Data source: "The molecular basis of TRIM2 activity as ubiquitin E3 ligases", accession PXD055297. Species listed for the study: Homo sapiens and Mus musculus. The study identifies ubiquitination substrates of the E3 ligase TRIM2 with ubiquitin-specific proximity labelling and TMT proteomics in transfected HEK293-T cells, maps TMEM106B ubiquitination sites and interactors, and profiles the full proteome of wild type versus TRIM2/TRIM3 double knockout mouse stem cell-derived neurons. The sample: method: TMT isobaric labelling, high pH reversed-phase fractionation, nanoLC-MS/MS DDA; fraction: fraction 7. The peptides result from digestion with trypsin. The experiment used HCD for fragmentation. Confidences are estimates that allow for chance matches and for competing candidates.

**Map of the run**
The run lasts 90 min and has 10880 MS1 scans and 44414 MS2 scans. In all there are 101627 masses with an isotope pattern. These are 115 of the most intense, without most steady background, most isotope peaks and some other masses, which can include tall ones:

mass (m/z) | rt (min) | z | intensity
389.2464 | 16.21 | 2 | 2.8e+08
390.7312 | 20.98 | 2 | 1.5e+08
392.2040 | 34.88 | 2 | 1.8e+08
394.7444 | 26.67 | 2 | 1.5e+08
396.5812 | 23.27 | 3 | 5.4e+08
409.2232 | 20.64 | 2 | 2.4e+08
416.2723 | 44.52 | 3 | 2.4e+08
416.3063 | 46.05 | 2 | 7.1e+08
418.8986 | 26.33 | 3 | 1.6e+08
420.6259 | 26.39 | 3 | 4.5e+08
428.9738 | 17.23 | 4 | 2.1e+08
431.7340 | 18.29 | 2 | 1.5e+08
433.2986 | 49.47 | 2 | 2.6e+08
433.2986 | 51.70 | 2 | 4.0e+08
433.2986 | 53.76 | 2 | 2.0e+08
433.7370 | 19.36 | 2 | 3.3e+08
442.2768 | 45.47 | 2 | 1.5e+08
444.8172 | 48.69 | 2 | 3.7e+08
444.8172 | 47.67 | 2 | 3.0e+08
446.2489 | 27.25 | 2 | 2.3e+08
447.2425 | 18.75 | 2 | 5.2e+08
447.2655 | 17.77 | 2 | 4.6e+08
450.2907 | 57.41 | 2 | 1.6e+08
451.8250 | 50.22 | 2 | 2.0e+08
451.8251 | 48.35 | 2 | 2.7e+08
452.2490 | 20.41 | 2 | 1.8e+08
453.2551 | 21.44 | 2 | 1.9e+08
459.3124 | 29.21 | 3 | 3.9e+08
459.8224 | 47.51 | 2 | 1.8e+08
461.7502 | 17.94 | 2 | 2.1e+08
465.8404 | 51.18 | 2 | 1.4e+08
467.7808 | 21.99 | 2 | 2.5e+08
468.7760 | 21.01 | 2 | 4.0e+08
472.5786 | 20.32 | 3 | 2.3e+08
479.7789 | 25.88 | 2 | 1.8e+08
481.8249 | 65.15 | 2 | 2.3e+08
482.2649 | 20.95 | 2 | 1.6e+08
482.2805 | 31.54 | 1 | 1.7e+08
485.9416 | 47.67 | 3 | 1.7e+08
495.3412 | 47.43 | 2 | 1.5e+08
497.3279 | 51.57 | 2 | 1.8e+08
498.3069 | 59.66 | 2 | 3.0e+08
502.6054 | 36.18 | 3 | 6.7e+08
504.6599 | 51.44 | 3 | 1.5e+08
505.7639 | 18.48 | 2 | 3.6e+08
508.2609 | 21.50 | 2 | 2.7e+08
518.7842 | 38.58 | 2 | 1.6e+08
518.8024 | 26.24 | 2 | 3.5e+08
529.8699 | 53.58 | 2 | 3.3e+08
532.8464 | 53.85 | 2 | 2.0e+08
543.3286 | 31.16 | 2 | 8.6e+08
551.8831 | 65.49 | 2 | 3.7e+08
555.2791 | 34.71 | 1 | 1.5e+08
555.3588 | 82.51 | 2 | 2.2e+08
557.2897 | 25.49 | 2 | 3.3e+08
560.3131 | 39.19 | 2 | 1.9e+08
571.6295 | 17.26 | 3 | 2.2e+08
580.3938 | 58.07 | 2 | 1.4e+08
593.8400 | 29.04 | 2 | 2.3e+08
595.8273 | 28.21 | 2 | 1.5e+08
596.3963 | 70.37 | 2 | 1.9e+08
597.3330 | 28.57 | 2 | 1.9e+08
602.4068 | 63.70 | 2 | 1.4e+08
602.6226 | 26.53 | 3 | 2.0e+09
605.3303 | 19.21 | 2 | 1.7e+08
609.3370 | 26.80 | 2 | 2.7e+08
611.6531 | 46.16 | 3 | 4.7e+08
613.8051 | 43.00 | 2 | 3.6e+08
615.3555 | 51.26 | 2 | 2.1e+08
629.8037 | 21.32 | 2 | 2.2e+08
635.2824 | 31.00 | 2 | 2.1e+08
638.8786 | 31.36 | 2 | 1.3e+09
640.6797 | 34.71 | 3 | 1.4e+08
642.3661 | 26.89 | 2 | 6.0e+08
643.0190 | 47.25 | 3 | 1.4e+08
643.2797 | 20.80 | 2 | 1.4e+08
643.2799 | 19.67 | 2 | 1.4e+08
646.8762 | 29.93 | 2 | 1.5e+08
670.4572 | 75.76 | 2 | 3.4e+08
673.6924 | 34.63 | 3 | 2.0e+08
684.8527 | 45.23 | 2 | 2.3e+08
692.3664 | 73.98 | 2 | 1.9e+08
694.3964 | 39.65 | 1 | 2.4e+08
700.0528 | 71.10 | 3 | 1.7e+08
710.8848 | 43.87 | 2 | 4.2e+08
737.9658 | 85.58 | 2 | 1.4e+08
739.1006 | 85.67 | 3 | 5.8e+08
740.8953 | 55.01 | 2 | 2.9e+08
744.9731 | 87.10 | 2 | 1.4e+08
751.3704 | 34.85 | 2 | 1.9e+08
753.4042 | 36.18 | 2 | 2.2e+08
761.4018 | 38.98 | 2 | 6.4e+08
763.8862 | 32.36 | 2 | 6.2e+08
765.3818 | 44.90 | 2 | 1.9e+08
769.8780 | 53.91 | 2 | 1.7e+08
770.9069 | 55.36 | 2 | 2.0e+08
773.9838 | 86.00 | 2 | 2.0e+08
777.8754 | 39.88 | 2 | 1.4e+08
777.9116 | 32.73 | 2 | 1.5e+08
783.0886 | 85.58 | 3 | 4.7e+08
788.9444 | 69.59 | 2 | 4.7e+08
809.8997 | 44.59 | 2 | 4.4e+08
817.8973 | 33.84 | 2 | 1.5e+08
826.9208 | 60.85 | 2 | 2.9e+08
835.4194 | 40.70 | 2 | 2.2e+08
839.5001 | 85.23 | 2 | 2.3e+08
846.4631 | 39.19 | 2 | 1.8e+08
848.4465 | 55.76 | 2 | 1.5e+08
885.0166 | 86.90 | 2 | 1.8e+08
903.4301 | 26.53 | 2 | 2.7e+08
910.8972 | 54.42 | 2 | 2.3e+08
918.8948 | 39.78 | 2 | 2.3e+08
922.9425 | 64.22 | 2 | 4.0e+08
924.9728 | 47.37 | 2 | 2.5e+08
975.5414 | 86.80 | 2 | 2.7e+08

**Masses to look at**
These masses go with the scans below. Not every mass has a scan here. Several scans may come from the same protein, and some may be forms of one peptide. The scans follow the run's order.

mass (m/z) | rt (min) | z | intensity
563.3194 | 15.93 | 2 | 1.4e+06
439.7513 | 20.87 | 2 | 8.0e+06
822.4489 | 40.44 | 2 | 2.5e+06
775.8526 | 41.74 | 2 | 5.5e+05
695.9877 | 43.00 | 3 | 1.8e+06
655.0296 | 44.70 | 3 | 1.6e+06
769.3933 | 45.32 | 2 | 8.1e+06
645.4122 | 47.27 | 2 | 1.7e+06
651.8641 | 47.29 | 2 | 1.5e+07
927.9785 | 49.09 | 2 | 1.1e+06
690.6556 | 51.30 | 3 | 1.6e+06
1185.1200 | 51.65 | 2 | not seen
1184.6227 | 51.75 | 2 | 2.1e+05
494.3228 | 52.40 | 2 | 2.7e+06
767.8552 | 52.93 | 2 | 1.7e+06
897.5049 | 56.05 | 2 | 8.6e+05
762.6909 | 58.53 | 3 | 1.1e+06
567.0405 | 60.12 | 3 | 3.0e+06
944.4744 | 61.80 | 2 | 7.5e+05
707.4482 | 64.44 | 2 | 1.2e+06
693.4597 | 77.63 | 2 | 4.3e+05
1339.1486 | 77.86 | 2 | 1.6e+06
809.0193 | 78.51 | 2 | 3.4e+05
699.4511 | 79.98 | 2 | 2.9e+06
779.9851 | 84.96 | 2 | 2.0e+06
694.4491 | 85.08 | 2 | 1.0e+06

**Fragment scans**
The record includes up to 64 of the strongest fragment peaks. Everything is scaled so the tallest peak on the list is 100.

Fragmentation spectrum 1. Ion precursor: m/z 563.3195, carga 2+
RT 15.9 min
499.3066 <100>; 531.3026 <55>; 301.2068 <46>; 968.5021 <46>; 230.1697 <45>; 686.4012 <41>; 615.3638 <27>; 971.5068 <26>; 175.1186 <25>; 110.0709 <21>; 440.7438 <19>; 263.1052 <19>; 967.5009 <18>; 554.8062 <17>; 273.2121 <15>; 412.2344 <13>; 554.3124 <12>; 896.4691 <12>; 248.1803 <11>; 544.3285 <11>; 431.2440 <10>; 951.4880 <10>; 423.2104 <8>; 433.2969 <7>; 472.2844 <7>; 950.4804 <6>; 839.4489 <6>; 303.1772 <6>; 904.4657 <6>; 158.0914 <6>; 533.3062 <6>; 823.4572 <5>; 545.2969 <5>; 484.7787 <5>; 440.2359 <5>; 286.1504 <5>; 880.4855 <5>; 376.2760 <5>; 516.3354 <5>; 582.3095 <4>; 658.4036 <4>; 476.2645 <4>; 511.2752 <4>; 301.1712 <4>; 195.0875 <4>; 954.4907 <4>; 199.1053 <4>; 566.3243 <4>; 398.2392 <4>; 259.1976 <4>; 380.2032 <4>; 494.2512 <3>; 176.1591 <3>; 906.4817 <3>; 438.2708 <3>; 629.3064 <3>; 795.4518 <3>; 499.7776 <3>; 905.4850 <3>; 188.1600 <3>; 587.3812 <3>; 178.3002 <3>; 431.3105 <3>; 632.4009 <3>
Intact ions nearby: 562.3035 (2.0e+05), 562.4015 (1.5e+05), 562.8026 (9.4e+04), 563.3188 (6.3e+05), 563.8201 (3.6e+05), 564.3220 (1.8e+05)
Candidates:
1. (tmt)-GGSLAAHGAR | almost certain
Source protein: Lysine-specific demethylase PHF2 (Phf2, Q9WTU0)
Ions assigned: 110.07 imm H | 158.09 y1-NH3 | 175.12 y1 | 230.17 whole tag | 259.20 a1 | 286.15 y3-NH3 | 303.18 y3 | 412.23 b7 2+ | 423.21 y4-NH3 | 431.24 b3 | 440.24 y4 | 440.74 b8 2+ | 476.26 b9 2+ | 494.25 y5-NH3 | 511.28 y5 | 516.34 a4 | 544.33 b4 | 554.31 p-H2O 2+ | 554.81 p-NH3 2+ | 582.31 y6 | 615.36 b5 | 658.40 a6 | 686.40 b6 | 823.46 b7 | 839.45 y9 | 880.49 b8

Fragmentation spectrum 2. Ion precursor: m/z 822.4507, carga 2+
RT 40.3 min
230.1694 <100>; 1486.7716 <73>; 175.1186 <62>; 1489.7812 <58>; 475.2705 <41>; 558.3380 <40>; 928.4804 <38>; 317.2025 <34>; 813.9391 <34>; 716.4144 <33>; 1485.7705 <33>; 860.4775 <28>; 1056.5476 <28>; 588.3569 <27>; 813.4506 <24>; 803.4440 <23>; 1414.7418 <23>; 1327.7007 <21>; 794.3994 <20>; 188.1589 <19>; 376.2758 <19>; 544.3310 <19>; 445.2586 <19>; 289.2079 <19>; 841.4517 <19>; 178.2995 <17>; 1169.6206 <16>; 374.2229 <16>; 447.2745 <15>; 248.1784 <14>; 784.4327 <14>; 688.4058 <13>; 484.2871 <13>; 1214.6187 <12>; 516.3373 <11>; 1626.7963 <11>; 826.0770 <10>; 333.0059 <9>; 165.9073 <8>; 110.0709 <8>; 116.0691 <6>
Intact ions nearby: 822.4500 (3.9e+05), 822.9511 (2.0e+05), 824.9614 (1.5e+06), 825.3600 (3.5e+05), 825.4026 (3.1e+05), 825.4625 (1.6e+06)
Candidates:
1. (tmt)-SGTIQSGPEGNLVR | almost certain
Source protein: Volume-regulated anion channel subunit LRRC8C (Lrrc8c, Q8R502)
Ions assigned: 175.12 y1 | 230.17 whole tag | 289.21 a1 | 317.20 b1 | 374.22 b2 | 447.27 a3 | 475.27 b3 | 484.29 y4-NH3 | 558.34 y5 | 588.36 b4 | 716.41 b5 | 784.43 y7 | 803.44 b6 | 813.45 p-H2O 2+ | 813.94 p-NH3 2+ | 841.45 y8 | 860.48 b7 | 928.48 y9 | 1056.55 y10 | 1169.62 y11 | 1327.70 y13

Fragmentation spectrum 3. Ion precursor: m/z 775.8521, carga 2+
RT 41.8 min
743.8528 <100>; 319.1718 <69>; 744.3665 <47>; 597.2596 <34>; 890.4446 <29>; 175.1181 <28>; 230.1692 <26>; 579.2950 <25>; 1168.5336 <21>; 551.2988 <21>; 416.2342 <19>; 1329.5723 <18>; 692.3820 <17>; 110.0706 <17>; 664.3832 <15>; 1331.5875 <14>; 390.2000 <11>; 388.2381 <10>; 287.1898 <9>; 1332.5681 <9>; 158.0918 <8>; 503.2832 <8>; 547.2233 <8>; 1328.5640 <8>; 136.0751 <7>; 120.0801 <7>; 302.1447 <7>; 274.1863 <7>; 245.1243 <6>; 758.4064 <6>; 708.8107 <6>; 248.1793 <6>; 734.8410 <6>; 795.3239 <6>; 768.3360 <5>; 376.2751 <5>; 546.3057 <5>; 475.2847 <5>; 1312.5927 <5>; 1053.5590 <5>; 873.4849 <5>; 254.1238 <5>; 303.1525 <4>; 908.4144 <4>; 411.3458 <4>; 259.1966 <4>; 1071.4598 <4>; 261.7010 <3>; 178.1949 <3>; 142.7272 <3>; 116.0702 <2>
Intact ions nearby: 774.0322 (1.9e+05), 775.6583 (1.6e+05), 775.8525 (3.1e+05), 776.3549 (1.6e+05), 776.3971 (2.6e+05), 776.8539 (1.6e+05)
Candidates:
1. (tmt)-GEYLM(ox)DYDGSR | almost certain
Source protein: Zinc finger translocation-associated protein (Zfta, Q4VA45)
Ions assigned: 136.08 imm Y | 158.09 y1-NH3 | 175.12 y1 | 230.17 whole tag | 245.12 y2-NH3 | 259.20 a1 | 287.19 b1 | 302.14 y3-NH3 | 319.17 y3 | 388.24 a2 | 416.23 b2 | 551.30 a3 | 579.30 b3 | 597.26 y5 | 664.38 a4 | 692.38 b4 | 743.85 p-CH4SO 2+ | 795.32 y7-CH4SO | 890.44 b6-CH4SO | 1168.53 b8-CH4SO

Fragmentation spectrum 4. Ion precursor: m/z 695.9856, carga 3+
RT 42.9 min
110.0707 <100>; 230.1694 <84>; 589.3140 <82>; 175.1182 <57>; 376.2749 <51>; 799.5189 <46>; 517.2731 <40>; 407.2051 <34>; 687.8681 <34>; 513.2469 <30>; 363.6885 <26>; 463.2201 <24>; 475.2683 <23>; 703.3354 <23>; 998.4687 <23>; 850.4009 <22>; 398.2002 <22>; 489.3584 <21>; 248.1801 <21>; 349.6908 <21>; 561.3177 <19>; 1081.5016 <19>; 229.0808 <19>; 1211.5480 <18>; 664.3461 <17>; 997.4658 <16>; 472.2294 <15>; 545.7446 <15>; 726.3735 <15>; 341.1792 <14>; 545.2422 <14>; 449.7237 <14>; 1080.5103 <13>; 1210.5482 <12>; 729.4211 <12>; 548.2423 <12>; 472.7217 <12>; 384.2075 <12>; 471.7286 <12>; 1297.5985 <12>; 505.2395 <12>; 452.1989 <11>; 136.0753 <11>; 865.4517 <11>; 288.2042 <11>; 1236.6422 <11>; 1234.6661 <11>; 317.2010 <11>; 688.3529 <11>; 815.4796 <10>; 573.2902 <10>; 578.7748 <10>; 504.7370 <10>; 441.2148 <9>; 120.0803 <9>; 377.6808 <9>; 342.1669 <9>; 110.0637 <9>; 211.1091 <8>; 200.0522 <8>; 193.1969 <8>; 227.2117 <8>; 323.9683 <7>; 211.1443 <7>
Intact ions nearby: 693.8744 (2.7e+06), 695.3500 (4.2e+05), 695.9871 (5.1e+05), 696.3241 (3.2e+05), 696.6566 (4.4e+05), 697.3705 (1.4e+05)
Candidates:
1. (tmt)-SASNHSEM(ox)FFADQVDR | almost certain
Source protein: Lysine-specific demethylase PHF2 (Phf2, Q9WTU0)
Ions assigned: 110.07 imm H | 120.08 imm F | 175.12 y1 | 230.17 whole tag | 317.20 b1 | 363.69 b5 2+ | 398.20 b6-H2O 2+ | 407.21 b6 2+ | 471.73 b7 2+ | 475.27 b3 | 517.27 y4 | 545.24 b8 2+ | 545.74 b8 2+ isotope | 561.32 a4 | 589.31 b4 | 703.34 y6 | 726.37 b5 | 850.40 y7 | 997.47 y8 | 1080.51 y9-CH4SO

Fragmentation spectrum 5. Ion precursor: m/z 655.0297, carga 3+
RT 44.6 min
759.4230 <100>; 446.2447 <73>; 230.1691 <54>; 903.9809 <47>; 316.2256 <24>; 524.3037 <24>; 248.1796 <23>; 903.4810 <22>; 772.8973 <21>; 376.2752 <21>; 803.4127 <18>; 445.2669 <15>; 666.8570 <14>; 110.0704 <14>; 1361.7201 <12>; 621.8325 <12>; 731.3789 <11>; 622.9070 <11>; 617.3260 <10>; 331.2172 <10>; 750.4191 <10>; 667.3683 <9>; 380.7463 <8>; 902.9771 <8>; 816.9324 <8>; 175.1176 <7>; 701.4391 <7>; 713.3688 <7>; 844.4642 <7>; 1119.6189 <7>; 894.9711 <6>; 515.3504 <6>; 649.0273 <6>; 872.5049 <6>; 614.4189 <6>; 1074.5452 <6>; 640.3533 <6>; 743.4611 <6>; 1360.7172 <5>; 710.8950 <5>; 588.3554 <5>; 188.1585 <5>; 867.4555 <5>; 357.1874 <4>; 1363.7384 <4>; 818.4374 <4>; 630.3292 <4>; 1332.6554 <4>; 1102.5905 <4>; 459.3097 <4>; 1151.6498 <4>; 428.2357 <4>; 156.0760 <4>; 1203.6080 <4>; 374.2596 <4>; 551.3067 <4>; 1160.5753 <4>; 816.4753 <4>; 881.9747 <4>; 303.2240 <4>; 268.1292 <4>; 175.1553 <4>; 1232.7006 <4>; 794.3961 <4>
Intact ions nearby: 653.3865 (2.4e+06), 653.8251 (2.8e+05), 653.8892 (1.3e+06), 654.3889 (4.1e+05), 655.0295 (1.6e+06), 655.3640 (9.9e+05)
Candidates:
1. (tmt)-TDPSTLTEEEVRK(tmt) | almost certain
Source protein: Monofunctional C1-tetrahydrofolate synthase, mitochondrial (Mthfd1l, Q3V3R1)
Ions assigned: 230.17 whole tag | 303.22 a1 | 316.23 y3 2+ | 331.22 b1 | 376.28 y1 | 380.75 y4 2+ | 428.24 b2-H2O | 445.27 y5 2+ | 446.24 b2 | 515.35 y2-NH3 | 551.31 y7-H2O 2+ | 614.42 y3-NH3 | 630.33 b4 | 649.03 p-H2O 3+ | 667.37 y9 2+ | 710.90 y10 2+ | 713.37 b5-H2O | 731.38 b5 | 743.46 y4-NH3 | 750.42 y11-H2O 2+ | 759.42 y11 2+ | 794.40 b12 2+ | 816.93 y12 2+ | 844.46 b6 | 872.50 y5-NH3 | 1074.55 b8 | 1102.59 y7-NH3 | 1119.62 y7 | 1203.61 b9 | 1232.70 y8 | 1332.66 b10

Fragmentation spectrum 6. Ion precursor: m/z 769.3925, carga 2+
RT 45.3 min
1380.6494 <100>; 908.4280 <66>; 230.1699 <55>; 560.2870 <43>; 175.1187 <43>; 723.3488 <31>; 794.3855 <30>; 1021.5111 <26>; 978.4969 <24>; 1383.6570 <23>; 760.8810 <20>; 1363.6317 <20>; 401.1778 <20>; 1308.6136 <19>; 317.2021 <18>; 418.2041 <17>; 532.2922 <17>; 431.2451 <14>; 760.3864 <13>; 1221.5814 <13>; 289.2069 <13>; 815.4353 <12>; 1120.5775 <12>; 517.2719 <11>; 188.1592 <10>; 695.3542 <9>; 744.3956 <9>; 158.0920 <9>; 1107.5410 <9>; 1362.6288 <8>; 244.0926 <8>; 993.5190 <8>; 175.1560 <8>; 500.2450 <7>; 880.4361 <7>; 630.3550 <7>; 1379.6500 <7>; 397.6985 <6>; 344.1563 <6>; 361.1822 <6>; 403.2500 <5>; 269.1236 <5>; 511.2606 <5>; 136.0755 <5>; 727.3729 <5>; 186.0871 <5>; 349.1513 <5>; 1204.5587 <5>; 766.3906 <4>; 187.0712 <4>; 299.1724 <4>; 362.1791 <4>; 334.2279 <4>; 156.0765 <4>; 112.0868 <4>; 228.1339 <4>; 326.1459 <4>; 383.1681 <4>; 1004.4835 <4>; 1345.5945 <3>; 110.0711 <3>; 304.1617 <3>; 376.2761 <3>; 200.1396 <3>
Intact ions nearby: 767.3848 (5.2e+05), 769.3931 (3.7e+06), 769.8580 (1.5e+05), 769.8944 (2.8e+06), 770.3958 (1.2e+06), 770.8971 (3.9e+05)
Candidates: no peptide assigned

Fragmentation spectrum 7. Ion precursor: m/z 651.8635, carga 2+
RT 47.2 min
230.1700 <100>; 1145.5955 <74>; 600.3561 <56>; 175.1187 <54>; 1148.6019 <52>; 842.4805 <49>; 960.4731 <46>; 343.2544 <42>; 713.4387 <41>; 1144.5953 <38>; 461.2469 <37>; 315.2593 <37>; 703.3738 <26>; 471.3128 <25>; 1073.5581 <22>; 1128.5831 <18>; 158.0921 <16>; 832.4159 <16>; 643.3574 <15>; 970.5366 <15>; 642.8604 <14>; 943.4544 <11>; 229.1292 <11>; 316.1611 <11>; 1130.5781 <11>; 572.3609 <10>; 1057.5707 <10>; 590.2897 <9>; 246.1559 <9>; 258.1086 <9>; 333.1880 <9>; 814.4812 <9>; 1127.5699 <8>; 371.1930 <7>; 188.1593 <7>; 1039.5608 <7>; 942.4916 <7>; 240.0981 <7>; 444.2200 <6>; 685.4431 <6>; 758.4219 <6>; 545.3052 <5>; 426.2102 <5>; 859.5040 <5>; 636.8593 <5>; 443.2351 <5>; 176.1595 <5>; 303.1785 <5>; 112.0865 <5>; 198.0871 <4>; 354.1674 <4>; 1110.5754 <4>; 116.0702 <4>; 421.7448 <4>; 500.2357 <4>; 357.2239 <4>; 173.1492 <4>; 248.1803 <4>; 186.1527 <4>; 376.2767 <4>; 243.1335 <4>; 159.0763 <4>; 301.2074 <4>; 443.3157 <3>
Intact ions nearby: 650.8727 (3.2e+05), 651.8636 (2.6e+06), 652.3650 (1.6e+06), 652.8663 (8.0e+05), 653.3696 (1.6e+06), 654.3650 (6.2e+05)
Candidates:
1. (tmt)-IQELEQSAR | almost certain
Source protein: Vesicle transport protein SEC20 (Bnip1, Q6QD59)
Ions assigned: 112.09 imm R-NH3 | 158.09 y1-NH3 | 159.08 internal SA | 175.12 y1 | 229.13 y2-NH3 | 230.17 whole tag | 240.10 internal QE-H2O | 243.13 internal EL | 246.16 y2 | 258.11 internal QE | 315.26 a1 | 316.16 y3-NH3 | 333.19 y3 | 343.25 b1 | 371.19 internal QEL | 443.24 y4-H2O | 443.32 a2 | 444.22 y4-NH3 | 461.25 y4 | 471.31 b2 | 500.24 internal QELE | 572.36 a3 | 590.29 y5 | 600.36 b3 | 642.86 p-H2O 2+ | 643.36 p-NH3 2+ | 685.44 a4 | 703.37 y6 | 713.44 b4 | 814.48 a5 | 832.42 y7 | 842.48 b5 | 943.45 y8-NH3 | 960.47 y8 | 970.54 b6 | 1039.56 b7-H2O | 1057.57 b7

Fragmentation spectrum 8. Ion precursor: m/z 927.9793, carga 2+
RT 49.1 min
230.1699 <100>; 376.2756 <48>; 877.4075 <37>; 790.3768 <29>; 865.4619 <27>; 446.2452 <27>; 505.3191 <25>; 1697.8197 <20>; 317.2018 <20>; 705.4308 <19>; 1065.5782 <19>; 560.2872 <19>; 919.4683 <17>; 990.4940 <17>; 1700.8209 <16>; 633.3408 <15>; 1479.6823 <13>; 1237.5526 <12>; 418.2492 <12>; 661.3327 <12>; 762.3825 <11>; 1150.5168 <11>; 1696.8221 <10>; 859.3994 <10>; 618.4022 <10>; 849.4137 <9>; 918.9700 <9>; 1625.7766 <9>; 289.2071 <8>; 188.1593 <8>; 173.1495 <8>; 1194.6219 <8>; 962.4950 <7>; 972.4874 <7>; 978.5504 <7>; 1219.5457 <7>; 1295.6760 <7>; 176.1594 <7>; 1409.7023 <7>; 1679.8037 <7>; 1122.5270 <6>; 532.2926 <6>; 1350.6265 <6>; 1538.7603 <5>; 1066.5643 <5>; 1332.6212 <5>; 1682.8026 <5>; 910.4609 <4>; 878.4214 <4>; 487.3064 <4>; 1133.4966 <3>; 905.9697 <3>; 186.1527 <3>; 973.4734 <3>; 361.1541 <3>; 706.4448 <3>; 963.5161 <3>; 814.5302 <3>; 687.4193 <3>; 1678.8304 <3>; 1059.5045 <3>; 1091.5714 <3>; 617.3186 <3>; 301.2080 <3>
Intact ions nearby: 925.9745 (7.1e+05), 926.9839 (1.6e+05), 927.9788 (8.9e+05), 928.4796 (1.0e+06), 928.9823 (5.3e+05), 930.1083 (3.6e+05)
Candidates:
1. (tmt)-SENTESIC(cam)SLEK(tmt) | almost certain
Source protein: UPF3 regulator of nonsense transcripts homolog B (yeast) (Upf3b, Q3ULL6)
Ions assigned: 230.17 whole tag | 289.21 a1 | 317.20 b1 | 361.15 internal SIC(cam) | 376.28 y1 | 418.25 a2 | 446.25 b2 | 487.31 y2-H2O | 505.32 y2 | 532.29 a3 | 560.29 b3 | 618.40 y3 | 633.34 a4 | 661.33 b4 | 687.42 y4-H2O | 705.43 y4 | 762.38 a5 | 790.38 b5 | 849.41 a6 | 859.40 b6-H2O | 865.46 y5 | 877.41 b6 | 918.97 p-H2O 2+ | 919.47 p-NH3 2+ | 962.50 a7 | 972.49 b7-H2O | 973.47 b7-NH3 | 978.55 y6 | 990.49 b7 | 1065.58 y7 | 1122.53 a8 | 1133.50 b8-NH3 | 1150.52 b8 | 1194.62 y8 | 1219.55 b9-H2O | 1237.55 b9 | 1295.68 y9 | 1332.62 b10-H2O | 1350.63 b10 | 1409.70 y10 | 1479.68 b11 | 1538.76 y11

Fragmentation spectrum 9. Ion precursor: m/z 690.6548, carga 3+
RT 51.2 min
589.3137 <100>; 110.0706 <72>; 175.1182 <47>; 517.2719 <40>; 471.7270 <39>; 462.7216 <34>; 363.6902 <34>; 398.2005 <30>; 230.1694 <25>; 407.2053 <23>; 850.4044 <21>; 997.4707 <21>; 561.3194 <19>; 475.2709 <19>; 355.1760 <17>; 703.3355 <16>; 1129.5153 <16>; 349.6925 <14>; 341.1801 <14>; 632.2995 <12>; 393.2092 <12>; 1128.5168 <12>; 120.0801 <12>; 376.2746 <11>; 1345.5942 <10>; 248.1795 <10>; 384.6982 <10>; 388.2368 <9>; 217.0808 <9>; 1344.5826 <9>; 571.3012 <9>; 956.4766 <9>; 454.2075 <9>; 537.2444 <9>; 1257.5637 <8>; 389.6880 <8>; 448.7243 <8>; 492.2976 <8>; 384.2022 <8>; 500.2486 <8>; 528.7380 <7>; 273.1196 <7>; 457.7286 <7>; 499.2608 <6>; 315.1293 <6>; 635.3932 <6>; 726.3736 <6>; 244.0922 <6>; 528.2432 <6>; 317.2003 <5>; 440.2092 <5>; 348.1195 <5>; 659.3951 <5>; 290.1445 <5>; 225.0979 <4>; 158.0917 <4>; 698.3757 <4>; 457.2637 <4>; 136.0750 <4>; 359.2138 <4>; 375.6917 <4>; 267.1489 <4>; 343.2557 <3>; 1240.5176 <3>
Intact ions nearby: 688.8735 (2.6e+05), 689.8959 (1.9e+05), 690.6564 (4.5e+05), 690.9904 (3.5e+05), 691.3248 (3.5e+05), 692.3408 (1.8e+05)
Relative to scan 4, this peptide measures about 15.99 Da lighter. Shared peaks include that scan's b5 2+, b6 2+, b7 2+, y1, y4, y6, y7 and y8. Shifted by that mass, divided by the ion's charge: that scan's b8 2+ to 537.24.
Candidates:
1. (tmt)-SASNHSEMFFADQVDR | almost certain
Source protein: Lysine-specific demethylase PHF2 (Phf2, Q9WTU0)
Ions assigned: 110.07 imm H | 120.08 imm F | 158.09 y1-NH3 | 175.12 y1 | 217.08 internal SE | 225.10 internal HS | 230.17 whole tag | 244.09 internal DQ | 273.12 y2-NH3 | 290.14 y2 | 315.13 internal ADQ | 317.20 b1 | 348.12 internal SEM | 355.18 b5-NH3 2+ | 363.69 b5 2+ | 388.24 b2 | 398.20 b6-H2O 2+ | 407.21 b6 2+ | 457.26 b3-H2O | 462.72 b7-H2O 2+ | 471.73 b7 2+ | 475.27 b3 | 499.26 y4-H2O | 500.25 y4-NH3 | 517.27 y4 | 528.24 b8-H2O 2+ | 528.74 b8-NH3 2+ | 537.24 b8 2+ | 561.32 a4 | 571.30 b4-H2O | 589.31 b4 | 632.30 y5 | 698.38 a5 | 703.34 y6 | 726.37 b5 | 850.40 y7 | 997.47 y8 | 1128.52 y9 | 1129.52 y9 isotope | 1240.52 y10-NH3 | 1257.56 y10 | 1344.58 y11 | 1345.59 y11 isotope

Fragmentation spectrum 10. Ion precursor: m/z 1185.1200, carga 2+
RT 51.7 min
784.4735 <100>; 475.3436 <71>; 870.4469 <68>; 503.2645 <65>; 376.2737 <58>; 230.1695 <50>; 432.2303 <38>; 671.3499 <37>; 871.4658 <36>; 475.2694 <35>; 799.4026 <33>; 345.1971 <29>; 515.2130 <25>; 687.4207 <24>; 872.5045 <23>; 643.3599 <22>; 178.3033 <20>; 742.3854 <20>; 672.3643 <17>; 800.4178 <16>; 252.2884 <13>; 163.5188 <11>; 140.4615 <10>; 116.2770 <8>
Candidates:
1. (tmt)-DSAPAAGAPSSQDLSPPDVK(tmt) with an M+1 precursor | highly likely
Source protein: Zinc finger translocation-associated protein (Zfta, Q4VA45)
Ions assigned: 230.17 whole tag | 345.20 b1 | 376.27 y1 | 432.23 b2 | 475.27 a3 | 475.34 y2 | 503.26 b3 | 643.36 a5 | 671.35 b5 | 687.42 y4 | 742.39 b6 | 784.47 y5 | 799.40 b7 | 870.45 b8

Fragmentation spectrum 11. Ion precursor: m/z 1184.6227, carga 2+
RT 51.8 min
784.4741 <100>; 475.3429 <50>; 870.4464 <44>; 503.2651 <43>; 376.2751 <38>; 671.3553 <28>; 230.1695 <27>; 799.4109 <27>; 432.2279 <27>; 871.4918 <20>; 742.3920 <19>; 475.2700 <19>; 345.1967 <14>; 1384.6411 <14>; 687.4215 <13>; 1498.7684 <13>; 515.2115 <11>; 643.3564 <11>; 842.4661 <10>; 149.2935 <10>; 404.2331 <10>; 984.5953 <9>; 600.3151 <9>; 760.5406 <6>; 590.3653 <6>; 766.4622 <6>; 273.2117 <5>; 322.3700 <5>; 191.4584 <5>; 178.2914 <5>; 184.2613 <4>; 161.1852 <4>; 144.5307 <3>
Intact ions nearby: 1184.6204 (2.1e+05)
Candidates:
1. (tmt)-DSAPAAGAPSSQDLSPPDVK(tmt) | almost certain
Source protein: Zinc finger translocation-associated protein (Zfta, Q4VA45)
Ions assigned: 230.17 whole tag | 345.20 b1 | 376.28 y1 | 404.23 a2 | 432.23 b2 | 475.27 a3 | 475.34 y2 | 503.27 b3 | 515.21 internal PSSQD | 590.37 y3 | 600.32 b4 | 643.36 a5 | 671.36 b5 | 687.42 y4 | 742.39 b6 | 766.46 y5-H2O | 784.47 y5 | 799.41 b7 | 870.45 b8 | 984.60 y7 | 1384.64 b13

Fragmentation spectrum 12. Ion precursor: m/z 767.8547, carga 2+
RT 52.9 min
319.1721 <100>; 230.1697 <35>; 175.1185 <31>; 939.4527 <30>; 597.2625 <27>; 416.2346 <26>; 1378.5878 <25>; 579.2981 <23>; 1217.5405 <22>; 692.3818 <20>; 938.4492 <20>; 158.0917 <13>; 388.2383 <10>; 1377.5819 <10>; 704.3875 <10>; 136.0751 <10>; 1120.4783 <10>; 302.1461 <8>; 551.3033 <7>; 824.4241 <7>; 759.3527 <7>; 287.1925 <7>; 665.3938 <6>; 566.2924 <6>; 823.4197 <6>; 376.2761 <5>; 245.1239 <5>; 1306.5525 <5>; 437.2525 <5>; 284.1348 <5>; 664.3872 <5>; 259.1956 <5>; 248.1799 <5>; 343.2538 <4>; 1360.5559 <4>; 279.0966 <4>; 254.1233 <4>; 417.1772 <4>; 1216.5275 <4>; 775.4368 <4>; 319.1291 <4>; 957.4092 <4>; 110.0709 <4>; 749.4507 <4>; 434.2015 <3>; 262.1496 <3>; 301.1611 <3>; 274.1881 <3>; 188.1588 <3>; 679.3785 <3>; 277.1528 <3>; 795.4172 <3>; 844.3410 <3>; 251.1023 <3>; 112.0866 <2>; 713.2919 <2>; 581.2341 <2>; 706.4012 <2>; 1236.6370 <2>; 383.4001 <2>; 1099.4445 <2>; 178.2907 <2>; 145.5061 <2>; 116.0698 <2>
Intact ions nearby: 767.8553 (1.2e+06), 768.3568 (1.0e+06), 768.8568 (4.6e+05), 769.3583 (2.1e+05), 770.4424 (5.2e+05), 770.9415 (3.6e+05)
Compared with scan 3, the neutral mass is about 15.99 Da lighter. Recurring here: scan 3's b1, b2, b3, b4, y1, y3 and y5.
Candidates:
1. (tmt)-GEYLMDYDGSR | almost certain
Source protein: Zinc finger translocation-associated protein (Zfta, Q4VA45)
Ions assigned: 112.09 imm R-NH3 | 136.08 imm Y | 158.09 y1-NH3 | 175.12 y1 | 230.17 whole tag | 245.12 y2-NH3 | 251.10 internal DY-CO | 259.20 a1 | 262.15 y2 | 277.15 internal YL | 279.10 internal DY | 287.19 b1 | 301.16 y3-H2O | 302.15 y3-NH3 | 319.17 y3 | 388.24 a2 | 416.23 b2 | 417.18 y4-NH3 | 434.20 y4 | 551.30 a3 | 579.30 b3 | 597.26 y5 | 664.39 a4 | 692.38 b4 | 823.42 b5 | 938.45 b6 | 1216.53 b8

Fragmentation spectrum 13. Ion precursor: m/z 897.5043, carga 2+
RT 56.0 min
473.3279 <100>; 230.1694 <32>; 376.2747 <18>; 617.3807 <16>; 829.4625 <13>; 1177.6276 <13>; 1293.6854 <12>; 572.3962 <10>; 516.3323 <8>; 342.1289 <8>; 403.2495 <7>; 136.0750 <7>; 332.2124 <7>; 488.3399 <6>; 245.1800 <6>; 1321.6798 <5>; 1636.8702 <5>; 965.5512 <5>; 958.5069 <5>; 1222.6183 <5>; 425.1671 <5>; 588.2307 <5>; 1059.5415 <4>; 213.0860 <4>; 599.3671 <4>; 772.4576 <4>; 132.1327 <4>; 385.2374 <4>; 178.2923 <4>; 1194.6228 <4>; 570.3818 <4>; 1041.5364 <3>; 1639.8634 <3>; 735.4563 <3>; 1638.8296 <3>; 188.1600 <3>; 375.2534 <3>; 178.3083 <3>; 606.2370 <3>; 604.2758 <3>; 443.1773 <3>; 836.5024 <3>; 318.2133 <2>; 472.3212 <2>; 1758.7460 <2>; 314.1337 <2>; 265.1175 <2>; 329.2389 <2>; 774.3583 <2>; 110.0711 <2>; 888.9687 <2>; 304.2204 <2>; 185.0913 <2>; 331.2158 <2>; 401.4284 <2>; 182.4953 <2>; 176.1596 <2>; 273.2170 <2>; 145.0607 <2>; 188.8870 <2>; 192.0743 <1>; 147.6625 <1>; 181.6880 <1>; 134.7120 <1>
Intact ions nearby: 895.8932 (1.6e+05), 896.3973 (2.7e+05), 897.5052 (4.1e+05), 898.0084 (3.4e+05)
Candidates: unassigned

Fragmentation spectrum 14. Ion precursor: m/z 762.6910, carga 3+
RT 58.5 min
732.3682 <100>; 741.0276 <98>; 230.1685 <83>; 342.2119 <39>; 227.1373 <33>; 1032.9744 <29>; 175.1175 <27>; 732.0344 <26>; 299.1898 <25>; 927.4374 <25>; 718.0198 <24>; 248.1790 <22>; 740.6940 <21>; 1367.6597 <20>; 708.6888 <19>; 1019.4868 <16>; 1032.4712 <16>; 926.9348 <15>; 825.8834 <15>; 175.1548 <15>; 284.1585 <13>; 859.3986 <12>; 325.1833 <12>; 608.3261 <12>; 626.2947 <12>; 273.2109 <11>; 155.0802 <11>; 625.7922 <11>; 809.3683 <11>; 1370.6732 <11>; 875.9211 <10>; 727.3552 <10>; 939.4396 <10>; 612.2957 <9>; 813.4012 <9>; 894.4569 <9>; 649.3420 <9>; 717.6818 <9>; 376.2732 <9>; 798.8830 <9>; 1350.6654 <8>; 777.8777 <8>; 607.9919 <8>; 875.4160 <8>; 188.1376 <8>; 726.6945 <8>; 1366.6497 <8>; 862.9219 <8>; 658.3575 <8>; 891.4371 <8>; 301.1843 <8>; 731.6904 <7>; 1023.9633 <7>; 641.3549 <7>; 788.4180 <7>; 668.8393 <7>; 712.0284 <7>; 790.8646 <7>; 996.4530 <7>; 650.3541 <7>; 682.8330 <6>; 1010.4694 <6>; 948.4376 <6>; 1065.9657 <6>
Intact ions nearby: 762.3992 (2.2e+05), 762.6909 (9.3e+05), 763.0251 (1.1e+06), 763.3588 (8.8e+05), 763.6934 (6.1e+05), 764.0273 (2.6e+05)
Candidates: no confident match

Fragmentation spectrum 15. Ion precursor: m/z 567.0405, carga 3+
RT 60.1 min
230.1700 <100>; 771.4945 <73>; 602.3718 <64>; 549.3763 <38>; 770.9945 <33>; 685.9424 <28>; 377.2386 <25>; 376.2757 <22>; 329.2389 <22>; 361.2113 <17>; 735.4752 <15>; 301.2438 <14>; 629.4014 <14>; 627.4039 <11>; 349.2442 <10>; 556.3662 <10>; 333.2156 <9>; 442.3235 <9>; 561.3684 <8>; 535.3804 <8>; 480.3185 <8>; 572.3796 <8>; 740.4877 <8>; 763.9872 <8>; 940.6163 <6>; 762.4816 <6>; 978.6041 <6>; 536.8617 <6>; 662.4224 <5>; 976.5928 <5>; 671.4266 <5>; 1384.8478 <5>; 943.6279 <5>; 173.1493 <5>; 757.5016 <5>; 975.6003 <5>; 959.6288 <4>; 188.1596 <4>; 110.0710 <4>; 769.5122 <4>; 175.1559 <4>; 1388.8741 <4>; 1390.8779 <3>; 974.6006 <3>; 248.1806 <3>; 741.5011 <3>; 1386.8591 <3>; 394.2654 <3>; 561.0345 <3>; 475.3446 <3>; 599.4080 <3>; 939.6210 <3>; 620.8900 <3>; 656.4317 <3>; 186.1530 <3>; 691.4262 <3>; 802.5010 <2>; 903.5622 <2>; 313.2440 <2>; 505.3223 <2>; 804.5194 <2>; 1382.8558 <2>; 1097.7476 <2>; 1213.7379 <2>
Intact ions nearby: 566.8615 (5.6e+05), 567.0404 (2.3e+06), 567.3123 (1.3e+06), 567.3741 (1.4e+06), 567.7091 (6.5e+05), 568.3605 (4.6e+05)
Candidates:
1. (tmt)-VLNALK(tmt)PEK(tmt) | almost certain
Source protein: Monofunctional C1-tetrahydrofolate synthase, mitochondrial (Mthfd1l, Q3V3R1)
Ions assigned: 230.17 whole tag | 301.24 a1 | 329.24 b1 | 376.28 y1 | 442.32 b2 | 480.32 y4 2+ | 505.32 y2 | 536.86 y5 2+ | 549.38 b6 2+ | 556.37 b3 | 561.03 p-H2O 3+ | 561.37 p-NH3 3+ | 572.38 y6 2+ | 599.41 a4 | 602.37 y3 | 620.89 y7-NH3 2+ | 627.40 b4 | 629.40 y7 2+ | 656.43 internal NALK(tmt) | 662.42 b8 2+ | 685.94 y8 2+ | 740.49 b5 | 959.63 y4 | 1097.75 b6

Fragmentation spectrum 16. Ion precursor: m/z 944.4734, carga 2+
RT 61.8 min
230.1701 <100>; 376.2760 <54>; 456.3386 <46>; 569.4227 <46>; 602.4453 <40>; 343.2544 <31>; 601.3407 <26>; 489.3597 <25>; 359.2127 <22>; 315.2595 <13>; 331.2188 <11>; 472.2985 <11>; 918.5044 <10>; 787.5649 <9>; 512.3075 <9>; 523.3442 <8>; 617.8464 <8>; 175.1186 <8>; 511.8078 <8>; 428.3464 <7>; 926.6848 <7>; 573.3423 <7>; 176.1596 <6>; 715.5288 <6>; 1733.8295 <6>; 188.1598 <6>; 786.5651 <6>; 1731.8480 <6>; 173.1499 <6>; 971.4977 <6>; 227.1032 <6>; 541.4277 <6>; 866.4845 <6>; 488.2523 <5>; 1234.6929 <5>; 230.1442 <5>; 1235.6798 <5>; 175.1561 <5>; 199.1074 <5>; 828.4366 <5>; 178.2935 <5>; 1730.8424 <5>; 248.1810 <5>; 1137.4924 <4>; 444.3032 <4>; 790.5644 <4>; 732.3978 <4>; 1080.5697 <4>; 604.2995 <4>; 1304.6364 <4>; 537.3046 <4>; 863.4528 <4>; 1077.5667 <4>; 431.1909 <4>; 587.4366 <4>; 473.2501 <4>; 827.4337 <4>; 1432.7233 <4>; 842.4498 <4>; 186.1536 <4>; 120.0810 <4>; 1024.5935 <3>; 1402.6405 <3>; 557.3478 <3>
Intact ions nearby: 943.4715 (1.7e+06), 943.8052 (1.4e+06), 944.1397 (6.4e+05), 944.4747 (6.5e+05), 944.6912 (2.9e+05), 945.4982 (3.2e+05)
Candidates:
1. (tmt)-NEMTTTDDLDFK(tmt) | highly likely
2. (tmt)-ENMTTTDDLDFK(tmt) | less likely
These differ by one swap of neighbours.
Source protein: Inactive carboxypeptidase-like protein X2 (Cpxm2, Q9D2L5)
Ions assigned (best match): 120.08 imm F | 230.17 whole tag | 376.28 y1 | 473.25 b2 | 523.34 y2 | 604.30 b3 | 866.48 y5 | 1137.49 b8

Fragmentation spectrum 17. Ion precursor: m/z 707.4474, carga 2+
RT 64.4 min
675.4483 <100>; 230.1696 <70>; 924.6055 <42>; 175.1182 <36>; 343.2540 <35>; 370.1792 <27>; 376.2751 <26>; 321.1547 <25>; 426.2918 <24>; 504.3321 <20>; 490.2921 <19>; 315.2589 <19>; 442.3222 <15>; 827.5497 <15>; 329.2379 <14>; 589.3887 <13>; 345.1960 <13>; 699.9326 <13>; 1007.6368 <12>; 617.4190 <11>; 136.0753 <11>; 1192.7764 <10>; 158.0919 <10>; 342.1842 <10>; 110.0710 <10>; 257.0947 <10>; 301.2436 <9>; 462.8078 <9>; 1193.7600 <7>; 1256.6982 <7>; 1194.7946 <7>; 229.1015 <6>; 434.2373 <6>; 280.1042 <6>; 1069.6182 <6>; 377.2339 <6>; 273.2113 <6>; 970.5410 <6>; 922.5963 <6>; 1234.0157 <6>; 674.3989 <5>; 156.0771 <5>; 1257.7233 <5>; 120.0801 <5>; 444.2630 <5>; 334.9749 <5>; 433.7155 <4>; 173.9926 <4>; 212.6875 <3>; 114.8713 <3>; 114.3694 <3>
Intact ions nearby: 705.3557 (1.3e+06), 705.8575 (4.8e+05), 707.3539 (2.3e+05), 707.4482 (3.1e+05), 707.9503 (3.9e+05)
Candidates:
1. (tmt)-LM(ox)PPLIQK(tmt) | almost certain
Source protein: Transportin-1 (Tnpo1, Q8BFY9) (or a close relative)
Ions assigned: 230.17 whole tag | 315.26 a1 | 343.25 b1 | 376.28 y1 | 426.29 b2-CH4SO | 462.81 y6 2+ | 490.29 b2 | 504.33 y2 | 617.42 y3 | 675.45 p-CH4SO 2+ | 827.55 y5 | 924.61 y6

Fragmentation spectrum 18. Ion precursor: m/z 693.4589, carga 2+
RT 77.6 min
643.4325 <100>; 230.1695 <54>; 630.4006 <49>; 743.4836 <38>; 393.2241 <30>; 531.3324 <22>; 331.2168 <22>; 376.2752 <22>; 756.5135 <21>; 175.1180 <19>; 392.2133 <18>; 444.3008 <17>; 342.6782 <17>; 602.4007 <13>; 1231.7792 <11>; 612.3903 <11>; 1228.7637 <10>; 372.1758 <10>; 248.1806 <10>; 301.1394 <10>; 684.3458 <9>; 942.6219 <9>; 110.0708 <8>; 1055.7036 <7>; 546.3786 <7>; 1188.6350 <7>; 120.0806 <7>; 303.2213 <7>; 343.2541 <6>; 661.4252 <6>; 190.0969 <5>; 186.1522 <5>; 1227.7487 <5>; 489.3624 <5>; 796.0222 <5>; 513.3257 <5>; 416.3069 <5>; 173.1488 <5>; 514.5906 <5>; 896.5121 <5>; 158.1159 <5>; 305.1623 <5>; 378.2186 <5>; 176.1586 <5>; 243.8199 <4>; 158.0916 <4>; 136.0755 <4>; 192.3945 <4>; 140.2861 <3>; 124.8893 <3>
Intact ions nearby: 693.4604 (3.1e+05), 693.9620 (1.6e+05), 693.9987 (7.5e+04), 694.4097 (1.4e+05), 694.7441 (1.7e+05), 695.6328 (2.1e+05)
Candidates:
1. (tmt)-TISVIPGLK(tmt) | almost certain
Source protein: Sodium channel protein type 3 subunit alpha (Scn3a, A2ASI5) (or a close relative)
Ions assigned: 230.17 whole tag | 303.22 a1 | 331.22 b1 | 376.28 y1 | 416.31 a2 | 444.30 b2 | 489.36 y2 | 513.33 b3-H2O | 531.33 b3 | 546.38 y3 | 612.39 b4-H2O | 630.40 b4 | 643.43 y4 | 743.48 b5 | 756.51 y5 | 942.62 y7 | 1055.70 y8

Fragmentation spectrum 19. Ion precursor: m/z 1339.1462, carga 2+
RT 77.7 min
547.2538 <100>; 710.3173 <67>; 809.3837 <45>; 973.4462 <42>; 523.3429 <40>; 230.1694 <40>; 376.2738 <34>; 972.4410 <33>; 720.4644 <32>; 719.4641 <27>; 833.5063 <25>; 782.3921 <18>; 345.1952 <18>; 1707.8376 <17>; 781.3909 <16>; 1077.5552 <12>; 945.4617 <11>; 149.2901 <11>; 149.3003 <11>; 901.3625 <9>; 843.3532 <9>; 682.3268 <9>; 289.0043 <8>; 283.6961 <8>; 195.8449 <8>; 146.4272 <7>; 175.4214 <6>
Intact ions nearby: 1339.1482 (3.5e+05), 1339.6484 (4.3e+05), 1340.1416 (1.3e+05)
Candidates:
1. (tmt)-DSDYVYPSLESDEDNPVFK(tmt) | almost certain
Source protein: Lysine-specific demethylase PHF2 (Phf2, Q9WTU0)
Ions assigned: 230.17 whole tag | 345.20 b1 | 376.27 y1 | 523.34 y2 | 547.25 b3 | 710.32 b4 | 719.46 y4 | 781.39 a5 | 809.38 b5 | 833.51 y5 | 972.44 b6

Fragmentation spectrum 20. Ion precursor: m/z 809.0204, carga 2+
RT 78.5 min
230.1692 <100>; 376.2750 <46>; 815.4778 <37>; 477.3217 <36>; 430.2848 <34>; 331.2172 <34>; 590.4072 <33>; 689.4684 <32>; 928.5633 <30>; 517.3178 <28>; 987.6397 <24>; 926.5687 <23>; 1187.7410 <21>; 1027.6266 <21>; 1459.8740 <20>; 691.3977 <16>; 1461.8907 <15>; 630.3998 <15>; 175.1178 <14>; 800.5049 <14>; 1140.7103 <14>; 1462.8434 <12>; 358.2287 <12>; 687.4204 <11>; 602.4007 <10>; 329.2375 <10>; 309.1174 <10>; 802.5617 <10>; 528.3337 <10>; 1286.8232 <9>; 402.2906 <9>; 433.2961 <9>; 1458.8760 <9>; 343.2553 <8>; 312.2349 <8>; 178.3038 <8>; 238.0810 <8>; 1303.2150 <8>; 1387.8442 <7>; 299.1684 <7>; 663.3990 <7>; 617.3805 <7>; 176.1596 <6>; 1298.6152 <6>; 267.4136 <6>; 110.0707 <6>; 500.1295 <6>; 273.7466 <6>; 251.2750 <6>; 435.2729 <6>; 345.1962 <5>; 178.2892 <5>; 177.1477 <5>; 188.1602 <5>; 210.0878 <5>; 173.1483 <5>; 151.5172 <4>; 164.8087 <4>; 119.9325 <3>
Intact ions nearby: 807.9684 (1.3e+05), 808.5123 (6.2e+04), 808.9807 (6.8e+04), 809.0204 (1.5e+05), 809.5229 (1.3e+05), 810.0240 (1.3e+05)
Candidates:
1. (tmt)-TVSLGQIVITK(tmt) | almost certain
Source protein: Lysine-specific demethylase 4B (Kdm4b, Q91VY5)
Ions assigned: 230.17 whole tag | 299.17 internal LGQ | 331.22 b1 | 376.28 y1 | 402.29 a2 | 430.28 b2 | 477.32 y2 | 517.32 b3 | 590.41 y3 | 630.40 b4 | 687.42 b5 | 689.47 y4 | 800.50 p-NH3 2+ | 802.56 y5 | 815.48 b6 | 928.56 b7 | 987.64 y7 | 1027.63 b8 | 1140.71 b9 | 1187.74 y9 | 1286.82 y10

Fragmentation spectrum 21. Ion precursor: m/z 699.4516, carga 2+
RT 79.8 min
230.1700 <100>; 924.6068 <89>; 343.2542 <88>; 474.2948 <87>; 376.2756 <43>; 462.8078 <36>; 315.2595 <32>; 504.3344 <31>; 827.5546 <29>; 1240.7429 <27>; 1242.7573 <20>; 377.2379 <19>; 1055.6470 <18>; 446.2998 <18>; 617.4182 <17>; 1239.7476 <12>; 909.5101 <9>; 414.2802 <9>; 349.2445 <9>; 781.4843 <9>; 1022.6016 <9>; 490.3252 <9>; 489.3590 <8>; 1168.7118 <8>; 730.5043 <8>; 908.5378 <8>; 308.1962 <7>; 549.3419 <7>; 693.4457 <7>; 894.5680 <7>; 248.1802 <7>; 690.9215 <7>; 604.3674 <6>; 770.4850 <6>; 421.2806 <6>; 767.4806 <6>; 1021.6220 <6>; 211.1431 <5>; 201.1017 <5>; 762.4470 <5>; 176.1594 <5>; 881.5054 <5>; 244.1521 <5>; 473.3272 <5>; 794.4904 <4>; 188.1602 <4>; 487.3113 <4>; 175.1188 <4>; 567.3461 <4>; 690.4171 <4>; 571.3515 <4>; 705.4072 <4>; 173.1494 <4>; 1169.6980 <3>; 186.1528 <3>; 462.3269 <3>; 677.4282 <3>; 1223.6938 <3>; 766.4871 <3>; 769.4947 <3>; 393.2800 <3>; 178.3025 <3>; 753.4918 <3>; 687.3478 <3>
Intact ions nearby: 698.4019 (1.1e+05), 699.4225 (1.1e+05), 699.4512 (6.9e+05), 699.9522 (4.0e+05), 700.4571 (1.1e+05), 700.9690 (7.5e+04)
Relative to scan 17, this peptide measures about 15.99 Da lighter. Recurring here: that scan's b1, y1, y2, y3, y5, y6 and y6 2+. Moved by the same mass: scan 17's b2 to 474.29.
Candidates:
1. (tmt)-LMPPLIQK(tmt) | almost certain
Source protein: Transportin-1 (Tnpo1, Q8BFY9) (or a close relative)
Ions assigned: 211.14 internal PL | 230.17 whole tag | 308.20 internal PPL | 315.26 a1 | 343.25 b1 | 376.28 y1 | 414.28 y5 2+ | 421.28 internal PPLI | 446.30 a2 | 462.81 y6 2+ | 474.29 b2 | 487.31 y2-NH3 | 504.33 y2 | 549.34 internal PPLIQ | 571.35 b3 | 617.42 y3 | 730.50 y4 | 753.49 a5 | 781.48 b5 | 827.55 y5 | 894.57 b6 | 924.61 y6 | 1055.65 y7

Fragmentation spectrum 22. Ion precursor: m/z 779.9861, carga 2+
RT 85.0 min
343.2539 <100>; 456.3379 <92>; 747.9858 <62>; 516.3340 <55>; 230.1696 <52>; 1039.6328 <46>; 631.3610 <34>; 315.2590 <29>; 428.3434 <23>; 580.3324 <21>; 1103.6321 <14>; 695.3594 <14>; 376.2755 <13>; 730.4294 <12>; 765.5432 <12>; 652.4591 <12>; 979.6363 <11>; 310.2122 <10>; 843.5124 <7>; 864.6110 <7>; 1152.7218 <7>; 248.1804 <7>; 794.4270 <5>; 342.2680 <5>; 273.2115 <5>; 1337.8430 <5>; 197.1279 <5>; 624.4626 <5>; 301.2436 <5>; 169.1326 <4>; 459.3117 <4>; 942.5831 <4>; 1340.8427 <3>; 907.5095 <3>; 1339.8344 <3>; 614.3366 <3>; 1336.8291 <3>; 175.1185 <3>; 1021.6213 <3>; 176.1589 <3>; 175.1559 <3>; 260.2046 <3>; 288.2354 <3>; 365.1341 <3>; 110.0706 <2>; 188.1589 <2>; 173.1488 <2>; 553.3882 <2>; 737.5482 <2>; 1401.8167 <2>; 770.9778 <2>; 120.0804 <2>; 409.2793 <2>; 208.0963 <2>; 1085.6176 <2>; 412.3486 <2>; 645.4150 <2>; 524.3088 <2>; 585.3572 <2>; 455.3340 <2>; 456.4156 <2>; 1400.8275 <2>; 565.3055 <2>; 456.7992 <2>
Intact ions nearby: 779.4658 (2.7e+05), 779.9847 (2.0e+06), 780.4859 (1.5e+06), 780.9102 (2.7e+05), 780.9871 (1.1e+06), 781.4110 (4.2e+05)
Candidates:
1. (tmt)-LIPVLVN(deam)GM(ox)K(tmt) | almost certain
Source protein: Transportin-1 (Tnpo1, Q8BFY9)
Ions assigned: 169.13 internal PV-CO | 197.13 internal PV | 230.17 whole tag | 310.21 internal IPV | 315.26 a1 | 343.25 b1 | 376.28 y1 | 409.28 internal PVLV | 428.34 a2 | 456.34 b2 | 459.31 y2-CH4SO | 516.33 y3-CH4SO | 524.31 internal PVLVN(deam) | 553.39 b3 | 580.33 y3 | 624.46 a4 | 631.36 y4-CH4SO | 652.46 b4 | 695.36 y4 | 730.43 y5-CH4SO | 737.55 a5 | 747.99 p-CH4SO 2+ | 765.54 b5 | 770.98 p-H2O 2+ | 794.43 y5 | 843.51 y6-CH4SO | 864.61 b6 | 907.51 y6 | 942.58 y7-CH4SO | 979.64 b7 | 1039.63 y8-CH4SO | 1103.63 y8 | 1152.72 y9-CH4SO

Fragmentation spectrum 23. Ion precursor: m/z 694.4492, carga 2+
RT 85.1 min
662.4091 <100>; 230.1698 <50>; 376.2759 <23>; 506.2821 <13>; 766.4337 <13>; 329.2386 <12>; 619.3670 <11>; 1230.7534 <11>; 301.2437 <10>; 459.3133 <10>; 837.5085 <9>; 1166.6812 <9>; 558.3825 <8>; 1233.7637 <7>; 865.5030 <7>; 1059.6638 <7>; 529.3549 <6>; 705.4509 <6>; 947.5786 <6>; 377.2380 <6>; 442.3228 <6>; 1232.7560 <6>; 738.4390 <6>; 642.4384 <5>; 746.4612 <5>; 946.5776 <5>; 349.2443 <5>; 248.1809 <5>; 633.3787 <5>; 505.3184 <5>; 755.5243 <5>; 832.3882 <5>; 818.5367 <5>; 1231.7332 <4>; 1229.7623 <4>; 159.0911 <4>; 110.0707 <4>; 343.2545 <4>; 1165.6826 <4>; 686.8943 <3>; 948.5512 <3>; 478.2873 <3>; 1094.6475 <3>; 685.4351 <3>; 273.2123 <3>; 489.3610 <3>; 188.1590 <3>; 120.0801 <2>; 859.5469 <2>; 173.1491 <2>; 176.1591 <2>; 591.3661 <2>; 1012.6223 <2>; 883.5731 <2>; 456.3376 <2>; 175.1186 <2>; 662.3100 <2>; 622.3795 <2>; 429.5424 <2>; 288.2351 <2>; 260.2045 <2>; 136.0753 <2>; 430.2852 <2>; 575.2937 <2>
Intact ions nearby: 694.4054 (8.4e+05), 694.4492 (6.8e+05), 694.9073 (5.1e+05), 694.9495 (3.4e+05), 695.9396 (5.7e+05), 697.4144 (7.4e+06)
Candidates:
1. (tmt)-VLSLLQEK(tmt) | almost certain
Source protein: Monofunctional C1-tetrahydrofolate synthase, mitochondrial (Mthfd1l, Q3V3R1)
Ions assigned: 230.17 whole tag | 301.24 a1 | 329.24 b1 | 376.28 y1 | 442.32 b2 | 505.32 y2 | 529.35 b3 | 633.38 y3 | 642.44 b4 | 746.46 y4 | 755.52 b5 | 859.55 y5 | 946.58 y6 | 947.58 y6 isotope | 1012.62 b7 | 1059.66 y7

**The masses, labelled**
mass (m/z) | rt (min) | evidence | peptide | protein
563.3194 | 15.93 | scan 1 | (tmt)-GGSLAAHGAR | Phf2
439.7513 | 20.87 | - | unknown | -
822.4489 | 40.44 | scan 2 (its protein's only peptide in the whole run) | (tmt)-SGTIQSGPEGNLVR | Lrrc8c (rests on one peptide)
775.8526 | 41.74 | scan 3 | (tmt)-GEYLM(ox)DYDGSR | Zfta
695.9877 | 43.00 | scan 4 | (tmt)-SASNHSEM(ox)FFADQVDR | Phf2
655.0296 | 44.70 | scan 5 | (tmt)-TDPSTLTEEEVRK(tmt) | Mthfd1l
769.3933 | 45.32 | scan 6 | unknown | -
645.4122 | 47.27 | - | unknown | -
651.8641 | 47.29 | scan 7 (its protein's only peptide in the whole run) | (tmt)-IQELEQSAR | Bnip1 (rests on one peptide)
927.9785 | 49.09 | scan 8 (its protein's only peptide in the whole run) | (tmt)-SENTESIC(cam)SLEK(tmt) | Upf3b (rests on one peptide)
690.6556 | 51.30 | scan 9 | (tmt)-SASNHSEMFFADQVDR | Phf2
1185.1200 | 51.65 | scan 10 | (tmt)-DSAPAAGAPSSQDLSPPDVK(tmt) with an M+1 precursor | Zfta
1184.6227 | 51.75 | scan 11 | (tmt)-DSAPAAGAPSSQDLSPPDVK(tmt) | Zfta
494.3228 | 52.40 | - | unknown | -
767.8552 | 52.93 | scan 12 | (tmt)-GEYLMDYDGSR | Zfta
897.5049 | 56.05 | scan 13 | unknown | -
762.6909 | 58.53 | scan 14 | unknown | -
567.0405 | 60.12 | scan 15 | (tmt)-VLNALK(tmt)PEK(tmt) | Mthfd1l
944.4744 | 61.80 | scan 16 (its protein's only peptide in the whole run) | (tmt)-NEMTTTDDLDFK(tmt) | Cpxm2 (rests on one peptide)
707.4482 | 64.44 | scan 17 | (tmt)-LM(ox)PPLIQK(tmt) | Tnpo1 (or a close relative)
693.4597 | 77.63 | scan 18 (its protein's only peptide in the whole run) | (tmt)-TISVIPGLK(tmt) | Scn3a (or a close relative) (rests on one peptide)
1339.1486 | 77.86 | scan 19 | (tmt)-DSDYVYPSLESDEDNPVFK(tmt) | Phf2
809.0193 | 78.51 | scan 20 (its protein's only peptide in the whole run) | (tmt)-TVSLGQIVITK(tmt) | Kdm4b (rests on one peptide)
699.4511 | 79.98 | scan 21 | (tmt)-LMPPLIQK(tmt) | Tnpo1 (or a close relative)
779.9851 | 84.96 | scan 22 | (tmt)-LIPVLVN(deam)GM(ox)K(tmt) | Tnpo1
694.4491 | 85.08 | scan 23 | (tmt)-VLSLLQEK(tmt) | Mthfd1l

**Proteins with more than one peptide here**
- Scans 1, 4, 9 and 19: 3 peptides of Lysine-specific demethylase PHF2 (Phf2, Q9WTU0). These scans cover residues 286-301, 818-827 and 866-884 of its 1096 residues.
- Scans 3, 10, 11 and 12: 2 peptides of Zinc finger translocation-associated protein (Zfta, Q4VA45). These scans cover residues 356-375 and 587-597 of its 678 residues.
- Scans 5, 15 and 23: 3 peptides of Monofunctional C1-tetrahydrofolate synthase, mitochondrial (Mthfd1l, Q3V3R1). These scans cover residues 84-91, 168-176 and 547-559 of its 977 residues.
- Scans 17, 21 and 22: 2 peptides of Transportin-1 (Tnpo1, Q8BFY9). These scans cover residues 308-317 and 573-580 of its 898 residues. 1 of the peptides could also come from a close relative.